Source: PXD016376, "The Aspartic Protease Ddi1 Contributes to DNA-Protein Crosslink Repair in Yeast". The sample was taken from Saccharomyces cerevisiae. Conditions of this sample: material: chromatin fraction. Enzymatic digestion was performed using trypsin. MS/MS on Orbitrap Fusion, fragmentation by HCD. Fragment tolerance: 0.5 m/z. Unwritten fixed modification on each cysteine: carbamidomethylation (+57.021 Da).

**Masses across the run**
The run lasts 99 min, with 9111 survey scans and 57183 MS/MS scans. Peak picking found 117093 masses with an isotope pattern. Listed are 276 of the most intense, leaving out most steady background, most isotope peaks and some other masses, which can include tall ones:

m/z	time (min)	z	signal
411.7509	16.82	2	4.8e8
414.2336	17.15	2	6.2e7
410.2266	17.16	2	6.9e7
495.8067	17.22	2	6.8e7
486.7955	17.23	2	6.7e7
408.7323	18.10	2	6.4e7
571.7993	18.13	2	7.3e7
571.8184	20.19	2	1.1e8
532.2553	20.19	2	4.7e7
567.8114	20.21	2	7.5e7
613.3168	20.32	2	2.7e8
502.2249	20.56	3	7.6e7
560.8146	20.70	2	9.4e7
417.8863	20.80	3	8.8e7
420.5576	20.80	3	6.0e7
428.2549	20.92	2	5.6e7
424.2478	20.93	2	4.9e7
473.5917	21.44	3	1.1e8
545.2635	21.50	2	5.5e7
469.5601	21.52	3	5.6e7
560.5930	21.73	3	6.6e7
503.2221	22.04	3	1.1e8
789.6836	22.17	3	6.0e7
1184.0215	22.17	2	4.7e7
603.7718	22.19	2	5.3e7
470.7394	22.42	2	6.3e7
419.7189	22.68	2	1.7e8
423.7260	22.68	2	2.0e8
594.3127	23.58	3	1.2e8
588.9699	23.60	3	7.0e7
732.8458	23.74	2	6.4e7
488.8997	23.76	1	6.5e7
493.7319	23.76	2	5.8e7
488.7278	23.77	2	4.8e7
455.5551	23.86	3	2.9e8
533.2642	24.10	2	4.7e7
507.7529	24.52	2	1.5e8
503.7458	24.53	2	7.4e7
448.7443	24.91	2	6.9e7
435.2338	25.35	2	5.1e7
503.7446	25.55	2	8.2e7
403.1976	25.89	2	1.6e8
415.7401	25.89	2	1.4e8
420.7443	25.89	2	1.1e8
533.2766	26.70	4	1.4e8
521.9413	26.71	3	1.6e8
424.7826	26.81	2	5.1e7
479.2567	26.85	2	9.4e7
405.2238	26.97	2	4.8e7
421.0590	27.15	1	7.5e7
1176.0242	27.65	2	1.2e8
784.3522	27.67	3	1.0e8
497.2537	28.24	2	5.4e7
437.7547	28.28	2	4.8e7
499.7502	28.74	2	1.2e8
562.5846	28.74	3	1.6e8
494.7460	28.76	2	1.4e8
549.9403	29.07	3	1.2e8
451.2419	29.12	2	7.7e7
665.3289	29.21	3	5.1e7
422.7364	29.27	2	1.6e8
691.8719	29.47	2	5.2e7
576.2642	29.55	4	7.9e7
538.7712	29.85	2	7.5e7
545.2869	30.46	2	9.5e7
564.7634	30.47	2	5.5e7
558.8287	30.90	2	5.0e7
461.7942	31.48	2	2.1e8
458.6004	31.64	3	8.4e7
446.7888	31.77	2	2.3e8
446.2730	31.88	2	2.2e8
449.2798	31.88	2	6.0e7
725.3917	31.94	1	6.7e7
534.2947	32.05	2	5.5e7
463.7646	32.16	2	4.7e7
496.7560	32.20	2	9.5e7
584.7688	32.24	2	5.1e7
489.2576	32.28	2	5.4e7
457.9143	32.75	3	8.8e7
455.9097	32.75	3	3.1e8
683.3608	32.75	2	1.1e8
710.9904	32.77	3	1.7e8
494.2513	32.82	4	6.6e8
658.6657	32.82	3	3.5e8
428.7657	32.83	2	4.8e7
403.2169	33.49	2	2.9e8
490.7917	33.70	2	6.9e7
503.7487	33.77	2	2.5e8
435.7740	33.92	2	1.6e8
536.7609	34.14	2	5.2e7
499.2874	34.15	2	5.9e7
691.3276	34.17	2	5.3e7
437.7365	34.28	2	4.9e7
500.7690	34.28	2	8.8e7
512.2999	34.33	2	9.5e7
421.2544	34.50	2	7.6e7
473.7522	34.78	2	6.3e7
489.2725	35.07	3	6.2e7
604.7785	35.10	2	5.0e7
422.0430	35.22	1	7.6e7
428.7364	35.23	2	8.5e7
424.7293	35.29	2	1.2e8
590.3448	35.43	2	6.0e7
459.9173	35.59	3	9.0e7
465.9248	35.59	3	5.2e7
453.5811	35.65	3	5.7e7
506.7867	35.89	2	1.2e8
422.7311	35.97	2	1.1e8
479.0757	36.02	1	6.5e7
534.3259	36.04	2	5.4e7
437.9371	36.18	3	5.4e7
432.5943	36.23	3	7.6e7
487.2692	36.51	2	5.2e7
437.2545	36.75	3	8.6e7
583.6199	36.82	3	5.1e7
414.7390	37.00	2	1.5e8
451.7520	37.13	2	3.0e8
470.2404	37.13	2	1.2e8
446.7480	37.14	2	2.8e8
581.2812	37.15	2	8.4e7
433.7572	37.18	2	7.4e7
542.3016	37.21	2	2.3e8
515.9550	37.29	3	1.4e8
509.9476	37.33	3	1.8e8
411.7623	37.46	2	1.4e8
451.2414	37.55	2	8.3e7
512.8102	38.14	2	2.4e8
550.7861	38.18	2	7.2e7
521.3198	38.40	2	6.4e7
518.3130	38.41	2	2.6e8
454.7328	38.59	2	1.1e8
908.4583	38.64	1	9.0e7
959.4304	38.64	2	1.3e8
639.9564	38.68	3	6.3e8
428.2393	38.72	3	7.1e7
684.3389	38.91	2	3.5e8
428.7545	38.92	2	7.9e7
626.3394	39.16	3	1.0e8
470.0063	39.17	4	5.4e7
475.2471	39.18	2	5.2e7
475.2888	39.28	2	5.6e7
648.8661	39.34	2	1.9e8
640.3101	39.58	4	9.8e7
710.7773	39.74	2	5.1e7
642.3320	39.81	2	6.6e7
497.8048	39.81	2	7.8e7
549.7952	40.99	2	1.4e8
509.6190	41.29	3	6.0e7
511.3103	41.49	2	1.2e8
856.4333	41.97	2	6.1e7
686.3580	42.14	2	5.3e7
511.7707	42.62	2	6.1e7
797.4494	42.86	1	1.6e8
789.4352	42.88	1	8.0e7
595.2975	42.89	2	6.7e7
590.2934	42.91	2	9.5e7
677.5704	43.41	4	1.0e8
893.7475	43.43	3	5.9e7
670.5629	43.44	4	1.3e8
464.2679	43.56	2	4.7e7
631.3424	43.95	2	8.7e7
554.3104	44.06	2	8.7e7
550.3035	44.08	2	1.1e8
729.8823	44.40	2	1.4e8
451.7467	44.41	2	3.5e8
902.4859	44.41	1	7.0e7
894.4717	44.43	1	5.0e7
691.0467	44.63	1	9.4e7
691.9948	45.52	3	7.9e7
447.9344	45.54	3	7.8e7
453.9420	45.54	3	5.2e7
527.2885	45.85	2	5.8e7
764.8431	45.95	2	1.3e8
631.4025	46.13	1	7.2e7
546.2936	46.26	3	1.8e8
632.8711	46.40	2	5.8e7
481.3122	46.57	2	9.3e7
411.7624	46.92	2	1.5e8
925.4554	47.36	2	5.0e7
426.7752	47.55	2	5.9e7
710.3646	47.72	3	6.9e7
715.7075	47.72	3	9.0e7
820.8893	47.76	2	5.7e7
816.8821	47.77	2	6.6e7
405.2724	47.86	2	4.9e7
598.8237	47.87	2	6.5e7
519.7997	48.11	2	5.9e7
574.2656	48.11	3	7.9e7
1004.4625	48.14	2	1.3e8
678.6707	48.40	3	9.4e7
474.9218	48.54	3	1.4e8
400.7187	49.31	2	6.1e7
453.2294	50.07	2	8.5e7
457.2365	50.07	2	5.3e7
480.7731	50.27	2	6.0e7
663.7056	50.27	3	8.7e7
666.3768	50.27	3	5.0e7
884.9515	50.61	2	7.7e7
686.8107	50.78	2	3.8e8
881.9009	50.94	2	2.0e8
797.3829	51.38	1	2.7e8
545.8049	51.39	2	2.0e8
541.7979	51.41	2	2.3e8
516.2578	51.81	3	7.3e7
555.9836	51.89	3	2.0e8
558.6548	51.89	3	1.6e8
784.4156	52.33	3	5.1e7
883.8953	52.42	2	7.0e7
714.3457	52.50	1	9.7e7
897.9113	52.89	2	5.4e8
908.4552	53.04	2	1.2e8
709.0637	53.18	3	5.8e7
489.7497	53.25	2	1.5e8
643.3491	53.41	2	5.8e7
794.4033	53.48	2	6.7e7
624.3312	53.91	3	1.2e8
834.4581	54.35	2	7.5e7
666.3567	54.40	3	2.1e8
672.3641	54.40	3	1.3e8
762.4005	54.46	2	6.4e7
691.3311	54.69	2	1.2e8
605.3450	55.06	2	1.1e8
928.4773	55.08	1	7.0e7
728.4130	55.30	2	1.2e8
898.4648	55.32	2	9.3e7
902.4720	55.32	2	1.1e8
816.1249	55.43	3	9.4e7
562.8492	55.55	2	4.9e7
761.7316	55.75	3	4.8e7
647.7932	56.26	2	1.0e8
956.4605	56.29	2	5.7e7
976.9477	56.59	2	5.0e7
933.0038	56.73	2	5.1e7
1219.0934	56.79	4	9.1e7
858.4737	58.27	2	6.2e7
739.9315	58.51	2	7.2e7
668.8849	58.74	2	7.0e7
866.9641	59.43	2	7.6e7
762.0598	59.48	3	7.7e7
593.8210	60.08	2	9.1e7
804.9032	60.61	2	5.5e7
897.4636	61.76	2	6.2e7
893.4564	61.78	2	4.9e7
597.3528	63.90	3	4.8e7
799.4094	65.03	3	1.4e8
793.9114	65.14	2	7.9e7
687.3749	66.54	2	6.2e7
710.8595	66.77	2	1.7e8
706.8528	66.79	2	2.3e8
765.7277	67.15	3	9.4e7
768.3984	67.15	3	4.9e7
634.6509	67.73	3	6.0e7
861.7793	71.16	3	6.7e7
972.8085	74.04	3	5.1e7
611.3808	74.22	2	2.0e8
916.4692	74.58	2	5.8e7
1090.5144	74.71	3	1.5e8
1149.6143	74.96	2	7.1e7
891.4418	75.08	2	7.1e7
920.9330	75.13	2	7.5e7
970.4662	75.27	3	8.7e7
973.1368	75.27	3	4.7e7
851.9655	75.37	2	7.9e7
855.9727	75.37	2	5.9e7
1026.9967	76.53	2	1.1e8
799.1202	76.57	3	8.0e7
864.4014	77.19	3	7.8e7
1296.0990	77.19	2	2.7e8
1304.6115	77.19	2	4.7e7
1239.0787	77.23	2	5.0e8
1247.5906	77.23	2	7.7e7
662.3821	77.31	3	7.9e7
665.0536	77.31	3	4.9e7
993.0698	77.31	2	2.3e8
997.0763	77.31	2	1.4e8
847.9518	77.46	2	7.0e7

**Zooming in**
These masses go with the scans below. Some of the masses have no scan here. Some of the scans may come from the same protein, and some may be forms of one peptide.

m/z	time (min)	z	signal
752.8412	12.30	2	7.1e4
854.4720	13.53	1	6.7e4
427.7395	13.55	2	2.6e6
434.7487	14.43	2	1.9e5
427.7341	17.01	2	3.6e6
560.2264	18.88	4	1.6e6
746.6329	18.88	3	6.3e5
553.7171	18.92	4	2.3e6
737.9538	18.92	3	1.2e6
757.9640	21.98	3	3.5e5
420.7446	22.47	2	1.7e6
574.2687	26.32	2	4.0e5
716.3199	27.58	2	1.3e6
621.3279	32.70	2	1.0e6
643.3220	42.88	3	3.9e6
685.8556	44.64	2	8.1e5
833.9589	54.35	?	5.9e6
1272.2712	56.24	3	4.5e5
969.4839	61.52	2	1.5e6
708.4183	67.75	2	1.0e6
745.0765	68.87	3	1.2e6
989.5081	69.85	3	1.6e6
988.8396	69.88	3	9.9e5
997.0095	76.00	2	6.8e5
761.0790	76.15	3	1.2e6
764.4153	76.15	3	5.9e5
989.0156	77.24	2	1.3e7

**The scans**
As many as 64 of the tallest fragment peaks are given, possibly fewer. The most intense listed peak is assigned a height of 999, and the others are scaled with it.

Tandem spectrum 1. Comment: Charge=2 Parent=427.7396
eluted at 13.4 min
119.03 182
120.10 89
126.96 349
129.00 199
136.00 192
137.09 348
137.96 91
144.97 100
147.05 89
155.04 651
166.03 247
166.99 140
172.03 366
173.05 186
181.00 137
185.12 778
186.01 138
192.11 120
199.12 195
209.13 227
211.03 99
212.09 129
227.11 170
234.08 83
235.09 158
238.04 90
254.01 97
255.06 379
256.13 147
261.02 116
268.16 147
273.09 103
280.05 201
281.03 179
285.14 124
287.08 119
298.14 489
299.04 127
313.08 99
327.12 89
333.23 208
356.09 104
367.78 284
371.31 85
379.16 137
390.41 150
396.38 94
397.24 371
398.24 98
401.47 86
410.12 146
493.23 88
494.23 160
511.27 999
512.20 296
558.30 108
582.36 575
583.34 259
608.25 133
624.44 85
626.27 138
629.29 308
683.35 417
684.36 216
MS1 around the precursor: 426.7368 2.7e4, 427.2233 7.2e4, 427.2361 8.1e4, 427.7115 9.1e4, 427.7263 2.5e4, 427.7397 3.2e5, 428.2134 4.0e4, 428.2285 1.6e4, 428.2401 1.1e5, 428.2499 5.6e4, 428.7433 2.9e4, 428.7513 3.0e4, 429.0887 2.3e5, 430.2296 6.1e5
Call: GNTANVIR(+10)
Estimated confidence: probable
Alternative assignments: GNTANVLR(+10), unlikely
The I/L forms fit the peaks equally well.
Protein: ADP,ATP carrier protein 2 (PET9, P18239) (or a close relative)
Fragment matches under the best match:
y(4): 511.27
y(1): 185.12
b(2)-NH3: 155.04
y(5): 582.36
y(2): 298.14
y(6): 683.35
b(3)-H2O: 255.06
y(3): 397.24
b(2): 172.03
y(4) isotope: 512.20
y(5) isotope: 583.34
y(6) isotope: 684.36
y(4)-NH3: 494.23
b(3): 273.09
y(3) isotope: 398.24
b(4)-NH3: 327.12

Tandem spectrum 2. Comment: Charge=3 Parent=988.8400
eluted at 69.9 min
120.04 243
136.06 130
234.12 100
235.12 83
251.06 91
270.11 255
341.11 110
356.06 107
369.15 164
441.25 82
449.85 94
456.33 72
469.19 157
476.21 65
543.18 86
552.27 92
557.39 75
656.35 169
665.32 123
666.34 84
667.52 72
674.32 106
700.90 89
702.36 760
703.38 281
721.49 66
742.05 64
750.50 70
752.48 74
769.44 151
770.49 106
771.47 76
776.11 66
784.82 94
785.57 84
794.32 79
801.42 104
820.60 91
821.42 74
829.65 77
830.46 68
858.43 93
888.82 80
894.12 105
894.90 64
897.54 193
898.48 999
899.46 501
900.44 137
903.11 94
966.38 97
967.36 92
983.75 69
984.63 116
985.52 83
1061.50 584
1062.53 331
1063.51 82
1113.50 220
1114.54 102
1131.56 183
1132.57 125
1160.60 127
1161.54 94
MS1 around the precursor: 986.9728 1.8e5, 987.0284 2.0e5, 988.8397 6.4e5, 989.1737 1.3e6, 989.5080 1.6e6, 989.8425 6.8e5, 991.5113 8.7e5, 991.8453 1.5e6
Call: LHEYLLQSFPGDVSFAVYPVPEEISK
Estimated confidence: confident
Protein: F-actin-capping protein subunit alpha (CAP1, P28495)
Fragment matches:
y(8): 898.48
y(6): 702.36
y(9): 1061.50
y(8) isotope: 899.46
y(9) isotope: 1062.53
y(6) isotope: 703.38
imm. F: 120.04
b(9)-H2O: 1113.50
b(7): 897.54
b(9): 1131.56
b(5): 656.35
b(6): 769.44
imm. Y: 136.06
y(10): 1160.60
b(9) isotope: 1132.57
b(8): 984.63
b(16)-H2O++: 894.12
y(7): 801.42
y(2): 234.12
b(16)++: 903.11
y(10) isotope: 1161.54
b(15)-H2O++: 858.43
b(2): 251.06
b(12)++: 700.90
b(4): 543.18
b(8) isotope: 985.52
b(13)++: 750.50
y(4): 476.21

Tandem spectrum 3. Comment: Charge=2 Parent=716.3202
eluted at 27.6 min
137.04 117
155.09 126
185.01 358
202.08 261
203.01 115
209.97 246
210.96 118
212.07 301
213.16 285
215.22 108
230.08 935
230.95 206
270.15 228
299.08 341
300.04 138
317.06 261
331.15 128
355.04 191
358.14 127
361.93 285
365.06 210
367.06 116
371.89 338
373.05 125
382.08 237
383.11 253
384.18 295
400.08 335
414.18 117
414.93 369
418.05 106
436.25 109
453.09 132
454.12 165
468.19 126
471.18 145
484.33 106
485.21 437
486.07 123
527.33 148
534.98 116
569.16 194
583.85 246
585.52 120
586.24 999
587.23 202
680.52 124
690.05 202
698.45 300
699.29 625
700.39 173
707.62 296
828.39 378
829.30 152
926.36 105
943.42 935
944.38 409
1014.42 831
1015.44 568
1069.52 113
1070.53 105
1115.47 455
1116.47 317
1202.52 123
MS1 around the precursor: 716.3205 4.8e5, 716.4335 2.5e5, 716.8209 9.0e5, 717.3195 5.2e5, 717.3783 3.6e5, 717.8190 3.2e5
Call: DNSTADELTTNDK(+8)
Estimated confidence: confident
Protein: Ribosomal RNA-processing protein 1 (RRP1, P35178)
Fragment matches:
y(5): 586.24
b(2): 230.08
y(8): 943.42
y(9): 1014.42
y(6): 699.29
y(9) isotope: 1015.44
y(10): 1115.47
y(4): 485.21
y(8) isotope: 944.38
y(7): 828.39
y(7)++: 414.93
b(3)-H2O: 299.08
b(4)-H2O: 400.08
y(10) isotope: 1116.47
b(2)-H2O: 212.07
y(3): 384.18
a(2): 202.08
b(3): 317.06
y(2): 270.15
y(5) isotope: 587.23
y(6) isotope: 700.39
b(5)-H2O: 471.18
y(4)-NH3: 468.19
y(1): 155.09
y(4) isotope: 486.07
y(11): 1202.52
y(1)-H2O: 137.04
b(4): 418.05
y(8)-NH3: 926.36

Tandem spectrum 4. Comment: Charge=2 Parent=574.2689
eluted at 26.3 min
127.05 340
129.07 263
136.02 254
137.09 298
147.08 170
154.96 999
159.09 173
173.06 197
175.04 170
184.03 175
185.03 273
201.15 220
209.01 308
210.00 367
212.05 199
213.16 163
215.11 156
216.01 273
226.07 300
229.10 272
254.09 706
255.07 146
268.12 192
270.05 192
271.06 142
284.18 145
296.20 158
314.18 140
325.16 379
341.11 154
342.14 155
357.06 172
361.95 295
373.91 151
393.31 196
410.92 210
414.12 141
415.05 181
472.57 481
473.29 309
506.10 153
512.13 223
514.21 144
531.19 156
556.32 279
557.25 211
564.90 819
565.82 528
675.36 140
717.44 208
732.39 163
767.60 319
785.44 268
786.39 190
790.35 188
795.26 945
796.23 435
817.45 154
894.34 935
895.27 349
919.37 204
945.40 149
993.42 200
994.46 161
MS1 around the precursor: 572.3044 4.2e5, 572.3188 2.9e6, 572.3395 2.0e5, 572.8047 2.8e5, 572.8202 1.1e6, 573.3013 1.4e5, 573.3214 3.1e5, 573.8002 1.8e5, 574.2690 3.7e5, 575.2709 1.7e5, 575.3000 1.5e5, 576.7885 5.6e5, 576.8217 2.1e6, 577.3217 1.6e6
Call: GPVVGSEDMEK
Estimated confidence: possible
Protein: Histone deacetylase complex subunit CTI6 (CTI6, Q08923), if the peptide is right
Fragment matches:
b(2): 154.96
y(7): 795.26
y(8): 894.34
parent-H2O++: 564.90
b(3): 254.09
y(7) isotope: 796.23
a(4): 325.16
y(8) isotope: 895.27
a(2): 127.05
a(3): 226.07
b(2)-H2O: 137.09
y(1)-H2O: 129.07
y(9): 993.42
y(1): 147.08
y(9) isotope: 994.46

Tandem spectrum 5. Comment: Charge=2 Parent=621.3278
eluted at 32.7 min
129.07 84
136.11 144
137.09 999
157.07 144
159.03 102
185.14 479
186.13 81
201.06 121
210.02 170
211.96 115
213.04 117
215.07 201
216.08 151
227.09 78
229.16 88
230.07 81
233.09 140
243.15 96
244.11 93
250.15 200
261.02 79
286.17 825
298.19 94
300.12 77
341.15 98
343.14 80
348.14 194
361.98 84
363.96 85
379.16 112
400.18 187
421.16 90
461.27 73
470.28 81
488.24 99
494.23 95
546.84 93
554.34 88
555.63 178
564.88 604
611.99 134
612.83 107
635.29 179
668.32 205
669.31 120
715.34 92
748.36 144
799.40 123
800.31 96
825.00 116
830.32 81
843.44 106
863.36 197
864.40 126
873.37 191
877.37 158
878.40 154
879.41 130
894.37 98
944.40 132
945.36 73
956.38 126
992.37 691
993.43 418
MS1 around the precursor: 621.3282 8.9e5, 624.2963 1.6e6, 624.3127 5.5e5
Call: IK(+8)EDLFSDTR(+10)
Estimated confidence: confident
Protein: Ribosomal RNA-processing protein 1 (RRP1, P35178)
Fragment matches:
y(2): 286.17
y(8): 992.37
y(9)++: 564.88
y(1): 185.14
y(8) isotope: 993.43
b(2): 250.15
y(7): 863.36
y(5): 635.29
y(6): 748.36
b(2)-NH3: 233.09
y(7) isotope: 864.40
b(8): 956.38
b(3): 379.16
y(4): 488.24
b(4): 494.23

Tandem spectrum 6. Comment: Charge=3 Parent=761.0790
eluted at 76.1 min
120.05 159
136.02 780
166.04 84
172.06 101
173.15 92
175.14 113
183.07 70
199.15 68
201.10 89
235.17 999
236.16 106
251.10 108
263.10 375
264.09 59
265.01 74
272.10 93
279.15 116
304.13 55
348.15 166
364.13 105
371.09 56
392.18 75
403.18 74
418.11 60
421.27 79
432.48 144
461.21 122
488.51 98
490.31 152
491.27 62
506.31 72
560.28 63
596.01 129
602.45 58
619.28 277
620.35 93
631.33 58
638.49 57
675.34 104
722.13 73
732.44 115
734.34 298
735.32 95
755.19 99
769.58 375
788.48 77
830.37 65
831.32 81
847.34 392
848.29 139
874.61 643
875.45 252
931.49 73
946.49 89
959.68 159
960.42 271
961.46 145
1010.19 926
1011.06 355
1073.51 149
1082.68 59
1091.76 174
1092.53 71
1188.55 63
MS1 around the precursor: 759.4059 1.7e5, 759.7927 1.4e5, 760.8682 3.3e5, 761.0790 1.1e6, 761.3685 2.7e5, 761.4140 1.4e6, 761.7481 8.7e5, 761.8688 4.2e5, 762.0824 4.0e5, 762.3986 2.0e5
Call: VYTGIPIHIVDILLDEWER
Estimated confidence: confident
Protein: Ribosomal RNA-processing protein 1 (RRP1, P35178)
Fragment matches:
a(2): 235.17
y(17)++: 1010.19
imm. Y: 136.02
y(14)++: 874.61
y(6): 847.34
b(2): 263.10
y(12)++: 769.58
y(5): 734.34
y(4): 619.28
y(7): 960.42
y(18)++: 1091.76
y(16)++: 959.68
y(3): 490.31
y(8): 1073.51
y(7) isotope: 961.46
y(6) isotope: 848.29
b(11)-H2O++: 596.01
y(1): 175.14
b(3): 364.13
parent-H2O+++: 755.19
y(5) isotope: 735.32
y(4) isotope: 620.35
b(4): 421.27
b(4)-H2O: 403.18
y(15)++: 931.49
a(5): 506.31
y(6)-NH3: 830.37
y(9): 1188.55
y(3) isotope: 491.27
y(18)-H2O++: 1082.68
b(6): 631.33
y(2): 304.13

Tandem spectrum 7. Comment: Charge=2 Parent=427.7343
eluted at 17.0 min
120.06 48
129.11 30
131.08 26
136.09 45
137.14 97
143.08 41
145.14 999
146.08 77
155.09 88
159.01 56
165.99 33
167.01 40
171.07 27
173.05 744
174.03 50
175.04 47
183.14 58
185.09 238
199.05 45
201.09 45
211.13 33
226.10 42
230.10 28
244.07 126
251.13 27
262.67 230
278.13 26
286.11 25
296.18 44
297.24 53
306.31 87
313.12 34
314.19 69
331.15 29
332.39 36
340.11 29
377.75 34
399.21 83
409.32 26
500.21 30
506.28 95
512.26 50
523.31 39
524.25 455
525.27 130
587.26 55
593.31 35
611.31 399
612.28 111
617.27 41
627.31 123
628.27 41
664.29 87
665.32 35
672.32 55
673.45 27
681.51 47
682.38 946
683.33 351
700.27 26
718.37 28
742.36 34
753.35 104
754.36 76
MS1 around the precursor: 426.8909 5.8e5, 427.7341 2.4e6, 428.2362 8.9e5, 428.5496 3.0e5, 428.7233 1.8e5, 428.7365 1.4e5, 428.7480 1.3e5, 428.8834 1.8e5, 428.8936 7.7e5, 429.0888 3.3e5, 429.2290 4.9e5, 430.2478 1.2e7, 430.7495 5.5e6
Call: TAASPIER(+10)
Estimated confidence: confident
Protein: ADP,ATP carrier protein 2 (PET9, P18239) (or a close relative)
Fragment matches:
a(2): 145.14
y(6): 682.38
b(2): 173.05
y(4): 524.25
y(5): 611.31
y(6) isotope: 683.33
y(1): 185.09
y(4)++: 262.67
y(4) isotope: 525.27
b(3): 244.07
y(5) isotope: 612.28
y(7): 753.35
y(4)-H2O: 506.28
b(2)-H2O: 155.09
y(5)++: 306.31
y(6)-H2O: 664.29
y(2): 314.19
y(2)-H2O: 296.18
b(3)-H2O: 226.10
b(6)-H2O: 523.31
y(5)-H2O: 593.31
b(4)-H2O: 313.12
b(4): 331.15

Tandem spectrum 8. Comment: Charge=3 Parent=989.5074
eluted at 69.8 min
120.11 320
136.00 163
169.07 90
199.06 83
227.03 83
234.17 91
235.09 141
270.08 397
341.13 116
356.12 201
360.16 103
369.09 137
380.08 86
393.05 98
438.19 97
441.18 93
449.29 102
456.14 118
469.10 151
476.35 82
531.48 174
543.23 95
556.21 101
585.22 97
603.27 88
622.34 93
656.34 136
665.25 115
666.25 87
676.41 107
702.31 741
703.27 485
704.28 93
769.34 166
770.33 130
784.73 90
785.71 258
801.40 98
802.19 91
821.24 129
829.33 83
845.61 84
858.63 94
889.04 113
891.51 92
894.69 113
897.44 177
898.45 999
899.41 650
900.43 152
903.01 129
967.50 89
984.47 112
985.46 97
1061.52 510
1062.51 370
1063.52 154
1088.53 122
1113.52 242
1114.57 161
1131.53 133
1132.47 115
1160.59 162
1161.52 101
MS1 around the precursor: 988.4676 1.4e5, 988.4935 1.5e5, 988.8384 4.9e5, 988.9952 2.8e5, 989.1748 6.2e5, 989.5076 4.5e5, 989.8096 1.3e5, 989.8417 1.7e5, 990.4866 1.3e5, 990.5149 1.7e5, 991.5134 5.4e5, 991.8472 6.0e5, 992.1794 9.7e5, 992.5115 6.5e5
Call: LHEYLLQSFPGDVSFAVYPVPEEISK picked at isotope +2
Estimated confidence: confident
Protein: F-actin-capping protein subunit alpha (CAP1, P28495)
Fragment matches:
y(8): 898.45
y(6): 702.31
y(8) isotope: 899.41
y(9): 1061.52
y(9) isotope: 1062.51
imm. F: 120.11
b(9)-H2O: 1113.52
b(7): 897.44
y(9)++: 531.48
b(6): 769.34
imm. Y: 136.00
y(10): 1160.59
b(5): 656.34
b(9): 1131.53
b(16)++: 903.01
b(9) isotope: 1132.47
b(8): 984.47
b(7)++: 449.29
y(10) isotope: 1161.52
y(7): 801.40
b(4): 543.23
y(2): 234.17
b(8)-NH3: 967.50
b(3): 380.08
y(4): 476.35

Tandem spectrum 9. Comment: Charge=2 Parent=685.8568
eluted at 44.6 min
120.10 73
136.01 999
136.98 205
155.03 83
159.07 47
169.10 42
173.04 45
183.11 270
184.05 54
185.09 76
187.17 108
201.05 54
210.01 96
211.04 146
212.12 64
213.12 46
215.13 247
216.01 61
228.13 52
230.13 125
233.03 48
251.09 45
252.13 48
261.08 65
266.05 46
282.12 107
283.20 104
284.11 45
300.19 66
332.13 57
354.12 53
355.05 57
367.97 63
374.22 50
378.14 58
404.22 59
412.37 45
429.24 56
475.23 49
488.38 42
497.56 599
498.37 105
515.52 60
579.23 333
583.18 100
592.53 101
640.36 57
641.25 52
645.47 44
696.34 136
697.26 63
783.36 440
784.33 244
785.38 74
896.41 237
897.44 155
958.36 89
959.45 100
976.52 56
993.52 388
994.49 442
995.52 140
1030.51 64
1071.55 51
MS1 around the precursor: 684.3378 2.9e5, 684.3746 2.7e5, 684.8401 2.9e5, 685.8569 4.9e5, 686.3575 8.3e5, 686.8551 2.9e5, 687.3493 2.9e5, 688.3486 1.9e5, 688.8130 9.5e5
Call: VDYPISLNDAQK(+8)
Estimated confidence: confident
Protein: Protein SIS1 (SIS1, P25294)
Fragment matches:
imm. Y: 136.01
y(9)++: 497.56
y(7): 783.36
y(9): 993.52
y(10)++: 579.23
b(2): 215.13
y(7) isotope: 784.33
y(8): 896.41
y(8) isotope: 897.44
y(6): 696.34
a(2): 187.17
y(2): 283.20
y(5): 583.18
y(1): 155.03
y(6) isotope: 697.26
b(3): 378.14
y(9)-NH3: 976.52
y(3): 354.12
b(10)-NH3: 1071.55
b(4): 475.23
y(2)-NH3: 266.05

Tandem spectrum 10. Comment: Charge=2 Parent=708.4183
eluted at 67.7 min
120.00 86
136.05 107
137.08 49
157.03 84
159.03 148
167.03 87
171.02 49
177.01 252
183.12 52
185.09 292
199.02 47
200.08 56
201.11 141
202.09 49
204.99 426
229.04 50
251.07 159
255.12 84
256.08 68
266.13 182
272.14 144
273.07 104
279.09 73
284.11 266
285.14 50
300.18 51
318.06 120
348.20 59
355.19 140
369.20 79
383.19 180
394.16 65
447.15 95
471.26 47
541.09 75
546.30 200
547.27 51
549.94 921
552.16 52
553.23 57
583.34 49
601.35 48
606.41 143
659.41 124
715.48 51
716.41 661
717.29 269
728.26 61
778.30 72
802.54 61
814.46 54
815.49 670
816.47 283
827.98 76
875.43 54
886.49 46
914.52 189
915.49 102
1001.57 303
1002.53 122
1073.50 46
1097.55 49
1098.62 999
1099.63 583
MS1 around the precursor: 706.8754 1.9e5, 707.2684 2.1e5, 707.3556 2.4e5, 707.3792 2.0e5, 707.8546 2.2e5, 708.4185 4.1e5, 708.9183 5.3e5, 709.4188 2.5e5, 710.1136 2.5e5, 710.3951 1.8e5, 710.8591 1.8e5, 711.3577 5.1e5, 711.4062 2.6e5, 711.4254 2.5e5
Call: GFLPSVVGIVVYR(+10)
Estimated confidence: confident
Protein: ADP,ATP carrier protein 2 (PET9, P18239)
Fragment matches:
y(10): 1098.62
y(10)++: 549.94
y(7): 815.49
y(6): 716.41
y(10) isotope: 1099.63
b(2): 204.99
y(9): 1001.57
y(1): 185.09
y(7) isotope: 816.47
y(6) isotope: 717.29
a(2): 177.01
y(4): 546.30
y(8): 914.52
y(11)++: 606.41
y(5): 659.41
y(9) isotope: 1002.53
b(3): 318.06
imm. Y: 136.05
y(8) isotope: 915.49
y(3): 447.15
y(1)-H2O: 167.03
imm. F: 120.00
y(2): 348.20
y(4) isotope: 547.27
b(3)-H2O: 300.18
b(6)-H2O: 583.34
b(6): 601.35

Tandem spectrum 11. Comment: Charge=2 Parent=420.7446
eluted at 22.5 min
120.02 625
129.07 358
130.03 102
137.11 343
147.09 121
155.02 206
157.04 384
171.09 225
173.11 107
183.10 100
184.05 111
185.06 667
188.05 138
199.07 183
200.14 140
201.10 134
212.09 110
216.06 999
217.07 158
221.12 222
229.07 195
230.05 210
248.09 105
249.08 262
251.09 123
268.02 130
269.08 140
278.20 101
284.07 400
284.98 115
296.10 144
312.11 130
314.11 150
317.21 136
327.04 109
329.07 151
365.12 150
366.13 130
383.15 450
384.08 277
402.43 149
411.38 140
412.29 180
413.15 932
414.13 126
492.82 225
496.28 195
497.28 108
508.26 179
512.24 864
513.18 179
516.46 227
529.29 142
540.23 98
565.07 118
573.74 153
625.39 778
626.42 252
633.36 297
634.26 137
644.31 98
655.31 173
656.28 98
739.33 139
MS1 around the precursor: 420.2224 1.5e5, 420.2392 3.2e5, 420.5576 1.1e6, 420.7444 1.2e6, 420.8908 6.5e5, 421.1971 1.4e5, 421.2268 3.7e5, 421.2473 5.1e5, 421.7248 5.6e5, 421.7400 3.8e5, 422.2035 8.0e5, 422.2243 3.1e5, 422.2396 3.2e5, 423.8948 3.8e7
Call: TNIVVER(+10)
Estimated confidence: confident
Protein: Heterogeneous nuclear rnp K-like protein 2 (HEK2, P38199)
Fragment matches:
b(2): 216.06
y(3): 413.15
y(4): 512.24
y(5): 625.39
y(1): 185.06
y(5) isotope: 626.42
b(2)-NH3: 199.07
y(4) isotope: 513.18
b(3): 329.07
y(2): 314.11
y(2)-H2O: 296.10
y(6): 739.33
a(2): 188.05
b(3)-NH3: 312.11
y(3) isotope: 414.13

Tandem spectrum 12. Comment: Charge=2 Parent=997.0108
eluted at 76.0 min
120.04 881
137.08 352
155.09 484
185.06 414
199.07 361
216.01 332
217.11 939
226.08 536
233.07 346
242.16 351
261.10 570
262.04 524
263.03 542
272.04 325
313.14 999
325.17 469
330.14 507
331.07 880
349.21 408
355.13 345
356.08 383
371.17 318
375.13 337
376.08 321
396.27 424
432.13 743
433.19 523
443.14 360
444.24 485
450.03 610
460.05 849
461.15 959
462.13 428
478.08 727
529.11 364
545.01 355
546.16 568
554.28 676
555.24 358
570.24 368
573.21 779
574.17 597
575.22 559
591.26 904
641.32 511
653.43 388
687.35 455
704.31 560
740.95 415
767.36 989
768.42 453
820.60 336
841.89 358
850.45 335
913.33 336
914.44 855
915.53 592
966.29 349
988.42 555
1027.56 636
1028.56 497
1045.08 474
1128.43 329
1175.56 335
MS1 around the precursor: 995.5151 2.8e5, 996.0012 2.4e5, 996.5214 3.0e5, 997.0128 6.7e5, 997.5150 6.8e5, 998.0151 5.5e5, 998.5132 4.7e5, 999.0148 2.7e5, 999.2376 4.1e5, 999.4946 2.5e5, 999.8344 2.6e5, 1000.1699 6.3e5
Call: ESNFLIDFLM(ox)GGVSAAVAK(+8)
Estimated confidence: confident
Protein: ADP,ATP carrier protein 2 (PET9, P18239)
Fragment matches:
y(9): 767.36
b(4)-NH3: 461.15
b(2): 217.11
b(5): 591.26
imm. F: 120.04
b(3): 331.07
y(10): 914.44
b(5)-H2O: 573.21
b(4): 478.08
y(6): 554.28
y(11): 1027.56
y(10) isotope: 915.53
b(6): 704.31
y(2): 226.08
y(11) isotope: 1028.56
y(1): 155.09
y(3): 325.17
y(9) isotope: 768.42
y(4): 396.27
y(7): 653.43
b(2)-H2O: 199.07
y(1)-H2O: 137.08
b(8): 966.29

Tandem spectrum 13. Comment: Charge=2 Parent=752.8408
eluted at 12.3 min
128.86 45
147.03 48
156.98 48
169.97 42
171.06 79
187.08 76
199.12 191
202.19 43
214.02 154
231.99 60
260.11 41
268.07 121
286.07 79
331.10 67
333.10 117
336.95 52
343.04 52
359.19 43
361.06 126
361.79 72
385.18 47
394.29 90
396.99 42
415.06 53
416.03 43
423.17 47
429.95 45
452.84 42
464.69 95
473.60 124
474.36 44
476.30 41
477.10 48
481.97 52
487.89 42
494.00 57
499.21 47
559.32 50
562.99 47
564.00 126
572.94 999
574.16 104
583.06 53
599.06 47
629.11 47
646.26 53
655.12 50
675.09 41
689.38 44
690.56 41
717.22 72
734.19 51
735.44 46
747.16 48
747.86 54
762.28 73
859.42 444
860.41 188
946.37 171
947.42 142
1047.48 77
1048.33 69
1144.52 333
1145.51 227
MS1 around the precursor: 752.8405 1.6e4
Call: SSGEPTSPSTSSNTR(+10)
Estimated confidence: confident
Protein: Heterogeneous nuclear rnp K-like protein 2 (HEK2, P38199)
Fragment matches:
y(11)++: 572.94
y(8): 859.42
y(11): 1144.52
y(11) isotope: 1145.51
y(8) isotope: 860.41
y(9): 946.37
b(3)-H2O: 214.02
b(4): 361.06
y(9)++: 473.60
y(2)-H2O: 268.07
a(4): 333.10
y(9)-H2O++: 464.69
y(2): 286.07
y(10): 1047.48
y(7): 762.28
b(3): 231.99
b(7): 646.26
b(4)-H2O: 343.04
a(2): 147.03
b(2)-H2O: 156.98

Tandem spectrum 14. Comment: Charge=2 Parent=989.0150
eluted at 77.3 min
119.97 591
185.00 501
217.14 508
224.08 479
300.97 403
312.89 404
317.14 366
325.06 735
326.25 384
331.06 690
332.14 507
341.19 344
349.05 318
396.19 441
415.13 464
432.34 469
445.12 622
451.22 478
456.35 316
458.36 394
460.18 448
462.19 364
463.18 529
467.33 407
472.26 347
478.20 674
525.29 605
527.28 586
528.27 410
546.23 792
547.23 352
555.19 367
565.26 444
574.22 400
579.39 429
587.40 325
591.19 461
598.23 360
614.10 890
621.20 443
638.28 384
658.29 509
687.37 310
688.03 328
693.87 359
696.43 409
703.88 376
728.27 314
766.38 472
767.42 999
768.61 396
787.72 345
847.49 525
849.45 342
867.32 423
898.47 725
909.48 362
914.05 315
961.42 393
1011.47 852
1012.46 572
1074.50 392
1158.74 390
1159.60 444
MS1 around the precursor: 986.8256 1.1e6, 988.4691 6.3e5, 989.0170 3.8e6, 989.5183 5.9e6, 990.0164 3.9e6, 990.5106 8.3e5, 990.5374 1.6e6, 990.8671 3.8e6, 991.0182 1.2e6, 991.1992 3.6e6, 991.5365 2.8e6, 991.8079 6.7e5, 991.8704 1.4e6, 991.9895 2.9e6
Relative to scan 12, this peptide measures about 15.99 Da lighter. Shared peaks include scan 12's b(2), b(3), b(4), b(5), y(3), y(4) and y(9). Shifted by that mass: that scan's y(10) to 898.47, y(11) to 1011.47.
Call: ESNFLIDFLMGGVSAAVAK(+8)
Estimated confidence: confident
Protein: ADP,ATP carrier protein 2 (PET9, P18239)
Fragment matches:
y(9): 767.42
y(11): 1011.47
y(3): 325.06
y(10): 898.47
b(3): 331.06
b(4): 478.20
imm. F: 119.97
y(11) isotope: 1012.46
b(2): 217.14
b(5): 591.19
b(4)-H2O: 460.18
y(4): 396.19
y(5): 467.33
b(5)-NH3: 574.22
y(9) isotope: 768.61
y(12): 1158.74
y(14)++: 693.87

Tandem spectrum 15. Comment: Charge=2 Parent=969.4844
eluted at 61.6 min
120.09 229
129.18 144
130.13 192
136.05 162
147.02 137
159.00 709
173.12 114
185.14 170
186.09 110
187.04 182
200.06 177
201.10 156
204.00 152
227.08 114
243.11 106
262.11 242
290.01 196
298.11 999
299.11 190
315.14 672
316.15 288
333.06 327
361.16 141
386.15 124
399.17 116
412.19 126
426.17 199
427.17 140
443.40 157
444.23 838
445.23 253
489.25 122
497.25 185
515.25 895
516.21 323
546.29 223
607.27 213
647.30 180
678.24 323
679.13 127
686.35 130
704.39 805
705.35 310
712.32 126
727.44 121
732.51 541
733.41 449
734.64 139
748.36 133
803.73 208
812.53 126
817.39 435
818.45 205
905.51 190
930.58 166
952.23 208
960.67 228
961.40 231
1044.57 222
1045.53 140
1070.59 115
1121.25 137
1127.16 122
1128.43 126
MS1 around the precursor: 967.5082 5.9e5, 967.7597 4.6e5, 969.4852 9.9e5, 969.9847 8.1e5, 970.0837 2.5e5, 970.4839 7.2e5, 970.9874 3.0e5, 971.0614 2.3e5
Call: (ac)-SWQAYTDNLIGTGKVDK
Estimated confidence: confident
Protein: Profilin (PFY1, P07274)
Fragment matches:
b(2)-H2O: 298.11
b(4): 515.25
b(3): 444.23
y(7): 704.39
imm. W: 159.00
y(8): 817.39
b(4) isotope: 516.21
b(5): 678.24
y(7) isotope: 705.35
b(2): 316.15
b(3) isotope: 445.23
y(2): 262.11
parent-H2O++: 960.67
y(5): 546.29
y(10): 1044.57
y(8) isotope: 818.45
b(3)-H2O: 426.17
b(1) or y(1)-NH3: 130.13
b(4)-H2O: 497.25
y(6): 647.30
y(9): 930.58
imm. Y: 136.05
y(3): 361.16
y(10) isotope: 1045.53
y(1): 147.02
y(7)-H2O: 686.35
b(5) isotope: 679.13
y(13)++: 712.32
y(4): 489.25

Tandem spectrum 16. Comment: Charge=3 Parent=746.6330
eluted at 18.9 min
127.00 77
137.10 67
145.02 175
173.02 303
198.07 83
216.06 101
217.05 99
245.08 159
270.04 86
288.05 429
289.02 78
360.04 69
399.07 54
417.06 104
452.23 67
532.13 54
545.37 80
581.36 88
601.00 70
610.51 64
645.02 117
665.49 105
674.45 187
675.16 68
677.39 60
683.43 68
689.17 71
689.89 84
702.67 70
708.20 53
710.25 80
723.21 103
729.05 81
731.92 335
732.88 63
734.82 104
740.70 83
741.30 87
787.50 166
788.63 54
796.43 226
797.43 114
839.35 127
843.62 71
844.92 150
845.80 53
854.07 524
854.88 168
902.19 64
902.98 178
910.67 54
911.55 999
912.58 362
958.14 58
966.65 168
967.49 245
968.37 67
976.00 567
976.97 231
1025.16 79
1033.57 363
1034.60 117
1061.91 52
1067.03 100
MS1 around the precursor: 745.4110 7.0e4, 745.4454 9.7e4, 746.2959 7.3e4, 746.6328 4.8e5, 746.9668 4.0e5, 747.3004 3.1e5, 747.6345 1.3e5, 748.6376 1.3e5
Call: DGDEDDEDEENK(+8)EEEMR(+10)K(+8)
Estimated confidence: confident
Protein: Ribosomal RNA-processing protein 1 (RRP1, P35178)
Fragment matches:
y(14)++: 911.55
y(15)++: 976.00
y(13)++: 854.07
b(3): 288.05
y(16)++: 1033.57
y(11)++: 731.92
b(2): 173.02
y(12)++: 796.43
y(10)++: 674.45
a(2): 145.02
y(12)-H2O++: 787.50
y(13)-H2O++: 844.92
y(6): 839.35
y(10)-H2O++: 665.49
b(4): 417.06
y(4): 581.36
b(3)-H2O: 270.04
parent-H2O+++: 740.70
y(5): 710.25
y(8)++: 545.37
y(3): 452.23
y(1)-H2O: 137.10
b(5): 532.13
b(4)-H2O: 399.07
y(17)++: 1061.91

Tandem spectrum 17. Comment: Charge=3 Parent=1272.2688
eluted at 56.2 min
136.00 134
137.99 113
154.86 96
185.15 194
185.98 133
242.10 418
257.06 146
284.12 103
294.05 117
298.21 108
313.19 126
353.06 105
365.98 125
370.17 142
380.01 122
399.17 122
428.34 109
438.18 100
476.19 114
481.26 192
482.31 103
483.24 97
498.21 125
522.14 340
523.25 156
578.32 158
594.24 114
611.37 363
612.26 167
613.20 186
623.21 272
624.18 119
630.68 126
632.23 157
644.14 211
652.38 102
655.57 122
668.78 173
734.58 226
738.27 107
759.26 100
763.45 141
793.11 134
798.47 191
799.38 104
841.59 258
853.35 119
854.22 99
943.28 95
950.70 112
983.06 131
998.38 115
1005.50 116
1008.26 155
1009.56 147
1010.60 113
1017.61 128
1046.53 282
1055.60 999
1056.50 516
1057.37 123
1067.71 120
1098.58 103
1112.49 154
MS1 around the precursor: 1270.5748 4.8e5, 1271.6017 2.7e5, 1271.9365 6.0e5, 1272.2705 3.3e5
Call: IQAGQLGLDDNDVPGPLPDTDSKPSSQSQNDTPMFK picked at isotope +2
Estimated confidence: possible
Alternative assignments: IQAGQLGLDDNDVPGPLPDTDSKPSSQSQN(deam)DTPMFK picked at isotope +1, unlikely; IQAGQLGLDDN(deam)DVPGPLPDTDSKPSSQSQNDTPMFK picked at isotope +1, unlikely
The extra dalton could be deamidation or an isotope peak.
Protein: Nucleoporin POM34 (POM34, Q12445)
Fragment matches under the best match:
y(19)++: 1055.60
b(2): 242.10
b(6): 611.37
y(4): 522.14
y(5): 623.21
y(15)++: 841.59
b(5)-NH3: 481.26
b(6) isotope: 612.26
y(4) isotope: 523.25
b(4): 370.17
b(8)-H2O: 763.45
b(3): 313.19
b(5): 498.21
y(5) isotope: 624.18
y(2): 294.05
b(6)-NH3: 594.24
y(6): 738.27
b(4)-NH3: 353.06

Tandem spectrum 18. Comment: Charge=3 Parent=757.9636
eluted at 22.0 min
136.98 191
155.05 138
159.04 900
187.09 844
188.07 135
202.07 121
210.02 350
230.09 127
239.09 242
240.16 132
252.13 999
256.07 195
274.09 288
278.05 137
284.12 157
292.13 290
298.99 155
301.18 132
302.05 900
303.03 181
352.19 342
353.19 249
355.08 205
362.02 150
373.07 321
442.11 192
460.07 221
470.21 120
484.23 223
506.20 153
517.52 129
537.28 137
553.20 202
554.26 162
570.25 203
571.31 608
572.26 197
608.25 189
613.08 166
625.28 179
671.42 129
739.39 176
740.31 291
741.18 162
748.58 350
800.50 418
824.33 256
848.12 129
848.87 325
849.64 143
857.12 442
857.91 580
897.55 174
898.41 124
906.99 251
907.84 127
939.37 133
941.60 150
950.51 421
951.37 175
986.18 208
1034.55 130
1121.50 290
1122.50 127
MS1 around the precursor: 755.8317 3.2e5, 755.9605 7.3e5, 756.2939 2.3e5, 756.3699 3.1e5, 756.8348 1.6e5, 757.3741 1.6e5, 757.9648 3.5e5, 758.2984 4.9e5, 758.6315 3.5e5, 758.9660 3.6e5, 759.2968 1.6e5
Call: DADASVNSGDDGDNDSEANMHK(+8)
Estimated confidence: confident
Protein: Serine/threonine-protein kinase HAL5 (HAL5, P38970)
Fragment matches:
a(2): 159.04
b(3): 302.05
b(2): 187.09
y(16)++: 857.12
y(18)++: 950.51
y(15)++: 800.50
b(4): 373.07
y(2): 292.13
a(3) or y(2)-H2O: 274.09
y(7): 824.33
y(17)++: 906.99
b(5): 460.07
y(19)++: 986.18
b(4)-H2O: 355.08
b(12)++: 553.20
b(5)-H2O: 442.11
y(5): 608.25
y(11)++: 613.08
b(3)-H2O: 284.12
y(1): 155.05
y(4): 537.28
y(8): 939.37
y(20)-H2O++: 1034.55
y(8)++: 470.21

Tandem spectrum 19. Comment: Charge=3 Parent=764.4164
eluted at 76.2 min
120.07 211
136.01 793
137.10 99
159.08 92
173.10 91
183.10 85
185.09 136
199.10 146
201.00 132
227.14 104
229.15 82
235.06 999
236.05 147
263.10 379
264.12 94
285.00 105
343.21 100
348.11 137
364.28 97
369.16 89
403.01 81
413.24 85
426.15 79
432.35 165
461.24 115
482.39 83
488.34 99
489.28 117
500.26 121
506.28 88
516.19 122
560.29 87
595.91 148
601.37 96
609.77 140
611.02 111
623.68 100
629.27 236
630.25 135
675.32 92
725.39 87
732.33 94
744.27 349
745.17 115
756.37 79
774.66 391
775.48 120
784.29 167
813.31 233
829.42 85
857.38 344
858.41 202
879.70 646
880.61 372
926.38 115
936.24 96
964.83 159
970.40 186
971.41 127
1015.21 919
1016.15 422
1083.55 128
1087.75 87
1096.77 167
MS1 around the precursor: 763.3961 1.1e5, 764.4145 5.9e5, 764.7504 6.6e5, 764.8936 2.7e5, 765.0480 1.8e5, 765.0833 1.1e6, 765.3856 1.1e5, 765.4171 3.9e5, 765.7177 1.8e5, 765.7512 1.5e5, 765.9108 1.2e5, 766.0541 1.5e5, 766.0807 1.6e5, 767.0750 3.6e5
Relative to scan 6, the neutral mass is about 10.01 Da heavier. The peaks in common include scan 6's b(2). Moved by the same mass: that scan's y(1) to 185.09, y(3) to 500.26, y(4) to 629.27, y(5) to 744.27, y(6) to 857.38.
Call: VYTGIPIHIVDILLDEWER(+10)
Estimated confidence: confident
Protein: Ribosomal RNA-processing protein 1 (RRP1, P35178)
Fragment matches:
a(2): 235.06
y(17)++: 1015.21
imm. Y: 136.01
y(14)++: 879.70
b(14)++ or y(12)++: 774.66
b(2): 263.10
y(5): 744.27
y(6): 857.38
y(4): 629.27
y(6) isotope: 858.41
y(7): 970.40
y(18)++: 1096.77
y(16)++: 964.83
b(11)-H2O++: 595.91
y(1): 185.09
y(8): 1083.55
y(7) isotope: 971.41
y(3): 500.26
y(5) isotope: 745.17
y(15)++: 936.24
imm. W: 159.08
a(5): 506.28

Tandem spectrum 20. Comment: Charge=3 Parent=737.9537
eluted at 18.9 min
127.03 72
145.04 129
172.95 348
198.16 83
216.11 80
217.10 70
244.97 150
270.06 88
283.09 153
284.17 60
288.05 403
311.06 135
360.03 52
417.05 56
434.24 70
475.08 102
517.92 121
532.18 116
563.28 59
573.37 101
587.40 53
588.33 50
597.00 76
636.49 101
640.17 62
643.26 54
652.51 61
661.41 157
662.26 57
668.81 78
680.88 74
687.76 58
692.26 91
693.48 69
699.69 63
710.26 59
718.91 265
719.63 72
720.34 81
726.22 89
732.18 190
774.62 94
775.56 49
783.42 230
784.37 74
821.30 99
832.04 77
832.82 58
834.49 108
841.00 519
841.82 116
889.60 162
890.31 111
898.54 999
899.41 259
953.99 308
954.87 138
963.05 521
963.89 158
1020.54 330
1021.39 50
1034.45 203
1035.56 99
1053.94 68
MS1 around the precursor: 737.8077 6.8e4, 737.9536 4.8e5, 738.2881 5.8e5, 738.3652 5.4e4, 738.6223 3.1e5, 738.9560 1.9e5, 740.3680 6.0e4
Against scan 16, this peptide measures about 26.04 Da lighter. The peaks in common include that scan's b(2), b(3), b(4) and b(5). Moved by the same mass, divided by the ion's charge: that scan's y(10)++ to 661.41, y(11)++ to 718.91, y(12)++ to 783.42, y(13)++ to 841.00, y(14)++ to 898.54.
Call: DGDEDDEDEENKEEEMRK
Estimated confidence: confident
Protein: Ribosomal RNA-processing protein 1 (RRP1, P35178)
Fragment matches:
y(14)++: 898.54
y(15)++: 963.05
y(13)++: 841.00
b(3): 288.05
b(2): 172.95
y(16)++: 1020.54
y(15)-H2O++: 953.99
y(11)++: 718.91
y(12)++: 783.42
parent-H2O+++: 732.18
y(14)-H2O++ or b(15)++: 889.60
y(10)++: 661.41
a(2): 145.04
b(5): 532.18
y(6): 821.30
y(5): 692.26
b(3)-H2O: 270.06
y(13)-H2O++: 832.04
y(9)++: 597.00
y(3): 434.24
y(4): 563.28
b(4): 417.05

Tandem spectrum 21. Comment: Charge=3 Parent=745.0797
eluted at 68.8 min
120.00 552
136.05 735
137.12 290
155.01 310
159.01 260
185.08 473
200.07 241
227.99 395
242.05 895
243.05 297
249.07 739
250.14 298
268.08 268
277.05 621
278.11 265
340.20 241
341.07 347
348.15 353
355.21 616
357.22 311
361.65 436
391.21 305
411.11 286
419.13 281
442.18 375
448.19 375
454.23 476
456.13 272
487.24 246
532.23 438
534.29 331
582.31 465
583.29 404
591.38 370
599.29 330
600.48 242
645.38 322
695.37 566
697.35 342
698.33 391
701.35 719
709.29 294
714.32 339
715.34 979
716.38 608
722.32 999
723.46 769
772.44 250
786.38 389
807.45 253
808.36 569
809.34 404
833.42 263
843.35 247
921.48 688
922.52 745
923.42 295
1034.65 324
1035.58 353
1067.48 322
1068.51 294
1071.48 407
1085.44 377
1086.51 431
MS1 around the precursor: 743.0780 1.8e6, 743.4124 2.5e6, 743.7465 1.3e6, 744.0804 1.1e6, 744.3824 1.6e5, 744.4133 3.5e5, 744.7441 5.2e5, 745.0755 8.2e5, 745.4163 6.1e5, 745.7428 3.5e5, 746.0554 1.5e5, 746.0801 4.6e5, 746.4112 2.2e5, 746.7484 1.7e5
Call: no peptide assigned

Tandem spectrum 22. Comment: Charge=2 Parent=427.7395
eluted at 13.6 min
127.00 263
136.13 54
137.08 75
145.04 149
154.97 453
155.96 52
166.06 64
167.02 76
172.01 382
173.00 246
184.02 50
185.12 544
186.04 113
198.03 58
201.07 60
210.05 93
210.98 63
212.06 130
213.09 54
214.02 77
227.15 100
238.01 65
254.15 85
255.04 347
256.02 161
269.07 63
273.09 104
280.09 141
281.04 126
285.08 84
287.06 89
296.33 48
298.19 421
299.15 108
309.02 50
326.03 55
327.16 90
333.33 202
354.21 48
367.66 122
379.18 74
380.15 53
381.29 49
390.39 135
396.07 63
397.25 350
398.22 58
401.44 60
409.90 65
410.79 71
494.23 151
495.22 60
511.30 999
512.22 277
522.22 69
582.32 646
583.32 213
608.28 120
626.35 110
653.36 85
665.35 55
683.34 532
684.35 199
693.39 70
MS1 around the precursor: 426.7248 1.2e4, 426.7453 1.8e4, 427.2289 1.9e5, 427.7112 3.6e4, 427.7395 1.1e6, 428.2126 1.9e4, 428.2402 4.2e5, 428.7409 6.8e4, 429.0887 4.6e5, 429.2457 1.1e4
The same precursor as scan 1 and at about the same time. The peaks in common include that scan's b(2), b(3), y(1), y(2), y(3), y(4), y(5) and y(6).
Call: GNTANVIR(+10)
Estimated confidence: probable
Alternative assignments: GNTANVLR(+10), unlikely
The I/L forms fit the peaks equally well.
Protein: ADP,ATP carrier protein 2 (PET9, P18239) (or a close relative)
Fragment matches under the best match:
y(4): 511.30
y(5): 582.32
y(1): 185.12
y(6): 683.34
b(2)-NH3: 154.97
y(2): 298.19
b(2): 172.01
y(3): 397.25
b(3)-H2O: 255.04
y(4) isotope: 512.22
y(5) isotope: 583.32
y(6) isotope: 684.35
y(4)-NH3: 494.23
y(2)-H2O: 280.09
b(3): 273.09
b(4)-NH3: 327.16
b(7)-NH3: 653.36
y(1)-H2O: 167.02
y(3)-H2O: 379.18
y(4)-NH3 isotope: 495.22
y(3) isotope: 398.22
b(4)-H2O: 326.03
y(6)-H2O: 665.35

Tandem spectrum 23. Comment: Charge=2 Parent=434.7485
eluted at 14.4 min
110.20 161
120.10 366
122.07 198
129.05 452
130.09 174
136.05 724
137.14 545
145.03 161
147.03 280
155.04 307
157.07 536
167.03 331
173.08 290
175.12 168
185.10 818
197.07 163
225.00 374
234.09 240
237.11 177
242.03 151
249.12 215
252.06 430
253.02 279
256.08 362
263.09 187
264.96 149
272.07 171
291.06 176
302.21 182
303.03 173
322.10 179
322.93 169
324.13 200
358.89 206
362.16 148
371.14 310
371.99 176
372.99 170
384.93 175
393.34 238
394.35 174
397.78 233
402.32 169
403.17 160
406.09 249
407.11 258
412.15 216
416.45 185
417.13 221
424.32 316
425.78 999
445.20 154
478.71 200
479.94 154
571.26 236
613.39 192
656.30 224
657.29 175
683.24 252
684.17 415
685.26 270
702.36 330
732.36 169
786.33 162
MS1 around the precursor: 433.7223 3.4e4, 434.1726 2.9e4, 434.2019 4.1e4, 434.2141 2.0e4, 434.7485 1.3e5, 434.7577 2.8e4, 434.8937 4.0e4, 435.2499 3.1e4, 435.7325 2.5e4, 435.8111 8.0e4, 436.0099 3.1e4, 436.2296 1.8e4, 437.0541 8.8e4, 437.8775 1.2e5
Call: R(+10)FGIEAR(+10)
Estimated confidence: confident
Protein: Homocysteine/cysteine synthase (MET17, P06106)
Fragment matches:
parent-H2O++: 425.78
y(1): 185.10
b(6): 684.17
imm. F: 120.10
y(2): 256.08
y(1)-H2O: 167.03
y(6): 702.36
b(3): 371.14

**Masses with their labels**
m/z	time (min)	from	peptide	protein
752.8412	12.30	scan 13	SSGEPTSPSTSSNTR(+10)	HEK2
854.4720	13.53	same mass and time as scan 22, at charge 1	GNTANVIR(+10)	PET9 (or a close relative)
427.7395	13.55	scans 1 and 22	GNTANVIR(+10)	PET9 (or a close relative)
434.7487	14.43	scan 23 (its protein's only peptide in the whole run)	R(+10)FGIEAR(+10)	MET17 (rests on one peptide)
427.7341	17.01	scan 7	TAASPIER(+10)	PET9 (or a close relative)
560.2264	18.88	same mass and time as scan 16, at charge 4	DGDEDDEDEENK(+8)EEEMR(+10)K(+8)	RRP1
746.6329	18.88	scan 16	DGDEDDEDEENK(+8)EEEMR(+10)K(+8)	RRP1
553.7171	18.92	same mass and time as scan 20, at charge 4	DGDEDDEDEENKEEEMRK	RRP1
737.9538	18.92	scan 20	DGDEDDEDEENKEEEMRK	RRP1
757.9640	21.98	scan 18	DADASVNSGDDGDNDSEANMHK(+8)	HAL5
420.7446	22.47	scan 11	TNIVVER(+10)	HEK2
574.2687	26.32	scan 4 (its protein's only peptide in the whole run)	GPVVGSEDMEK (uncertain)	CTI6, if the peptide is right (rests on one peptide)
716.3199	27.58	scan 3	DNSTADELTTNDK(+8)	RRP1
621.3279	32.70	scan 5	IK(+8)EDLFSDTR(+10)	RRP1
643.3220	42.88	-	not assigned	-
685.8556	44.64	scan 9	VDYPISLNDAQK(+8)	SIS1
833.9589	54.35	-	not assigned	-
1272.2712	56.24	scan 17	IQAGQLGLDDNDVPGPLPDTDSKPSSQSQNDTPMFK picked at isotope +2 (uncertain)	POM34
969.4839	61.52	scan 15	(ac)-SWQAYTDNLIGTGKVDK	PFY1
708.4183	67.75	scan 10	GFLPSVVGIVVYR(+10)	PET9
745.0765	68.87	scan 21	not assigned	-
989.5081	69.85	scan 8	LHEYLLQSFPGDVSFAVYPVPEEISK picked at isotope +2	CAP1
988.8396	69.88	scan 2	LHEYLLQSFPGDVSFAVYPVPEEISK	CAP1
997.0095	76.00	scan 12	ESNFLIDFLM(ox)GGVSAAVAK(+8)	PET9
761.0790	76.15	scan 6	VYTGIPIHIVDILLDEWER	RRP1
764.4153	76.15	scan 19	VYTGIPIHIVDILLDEWER(+10)	RRP1
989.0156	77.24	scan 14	ESNFLIDFLMGGVSAAVAK(+8)	PET9

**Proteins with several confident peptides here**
- Scans 1, 7, 10, 12, 14 and 22: 4 peptides of ADP,ATP carrier protein 2 (PET9, P18239). These scans cover residues 20-46, 89-96 and 192-204 of its 318 residues. 2 of the peptides could also come from a close relative.
- Scans 3, 5, 6, 16, 19 and 20: 4 peptides of Ribosomal RNA-processing protein 1 (RRP1, P35178). These scans cover residues 81-93, 165-183, 187-204 and 238-247 of its 278 residues.
- Scans 11 and 13: 2 peptides of Heterogeneous nuclear rnp K-like protein 2 (HEK2, P38199). These scans cover residues 246-260 and 290-296 of its 381 residues.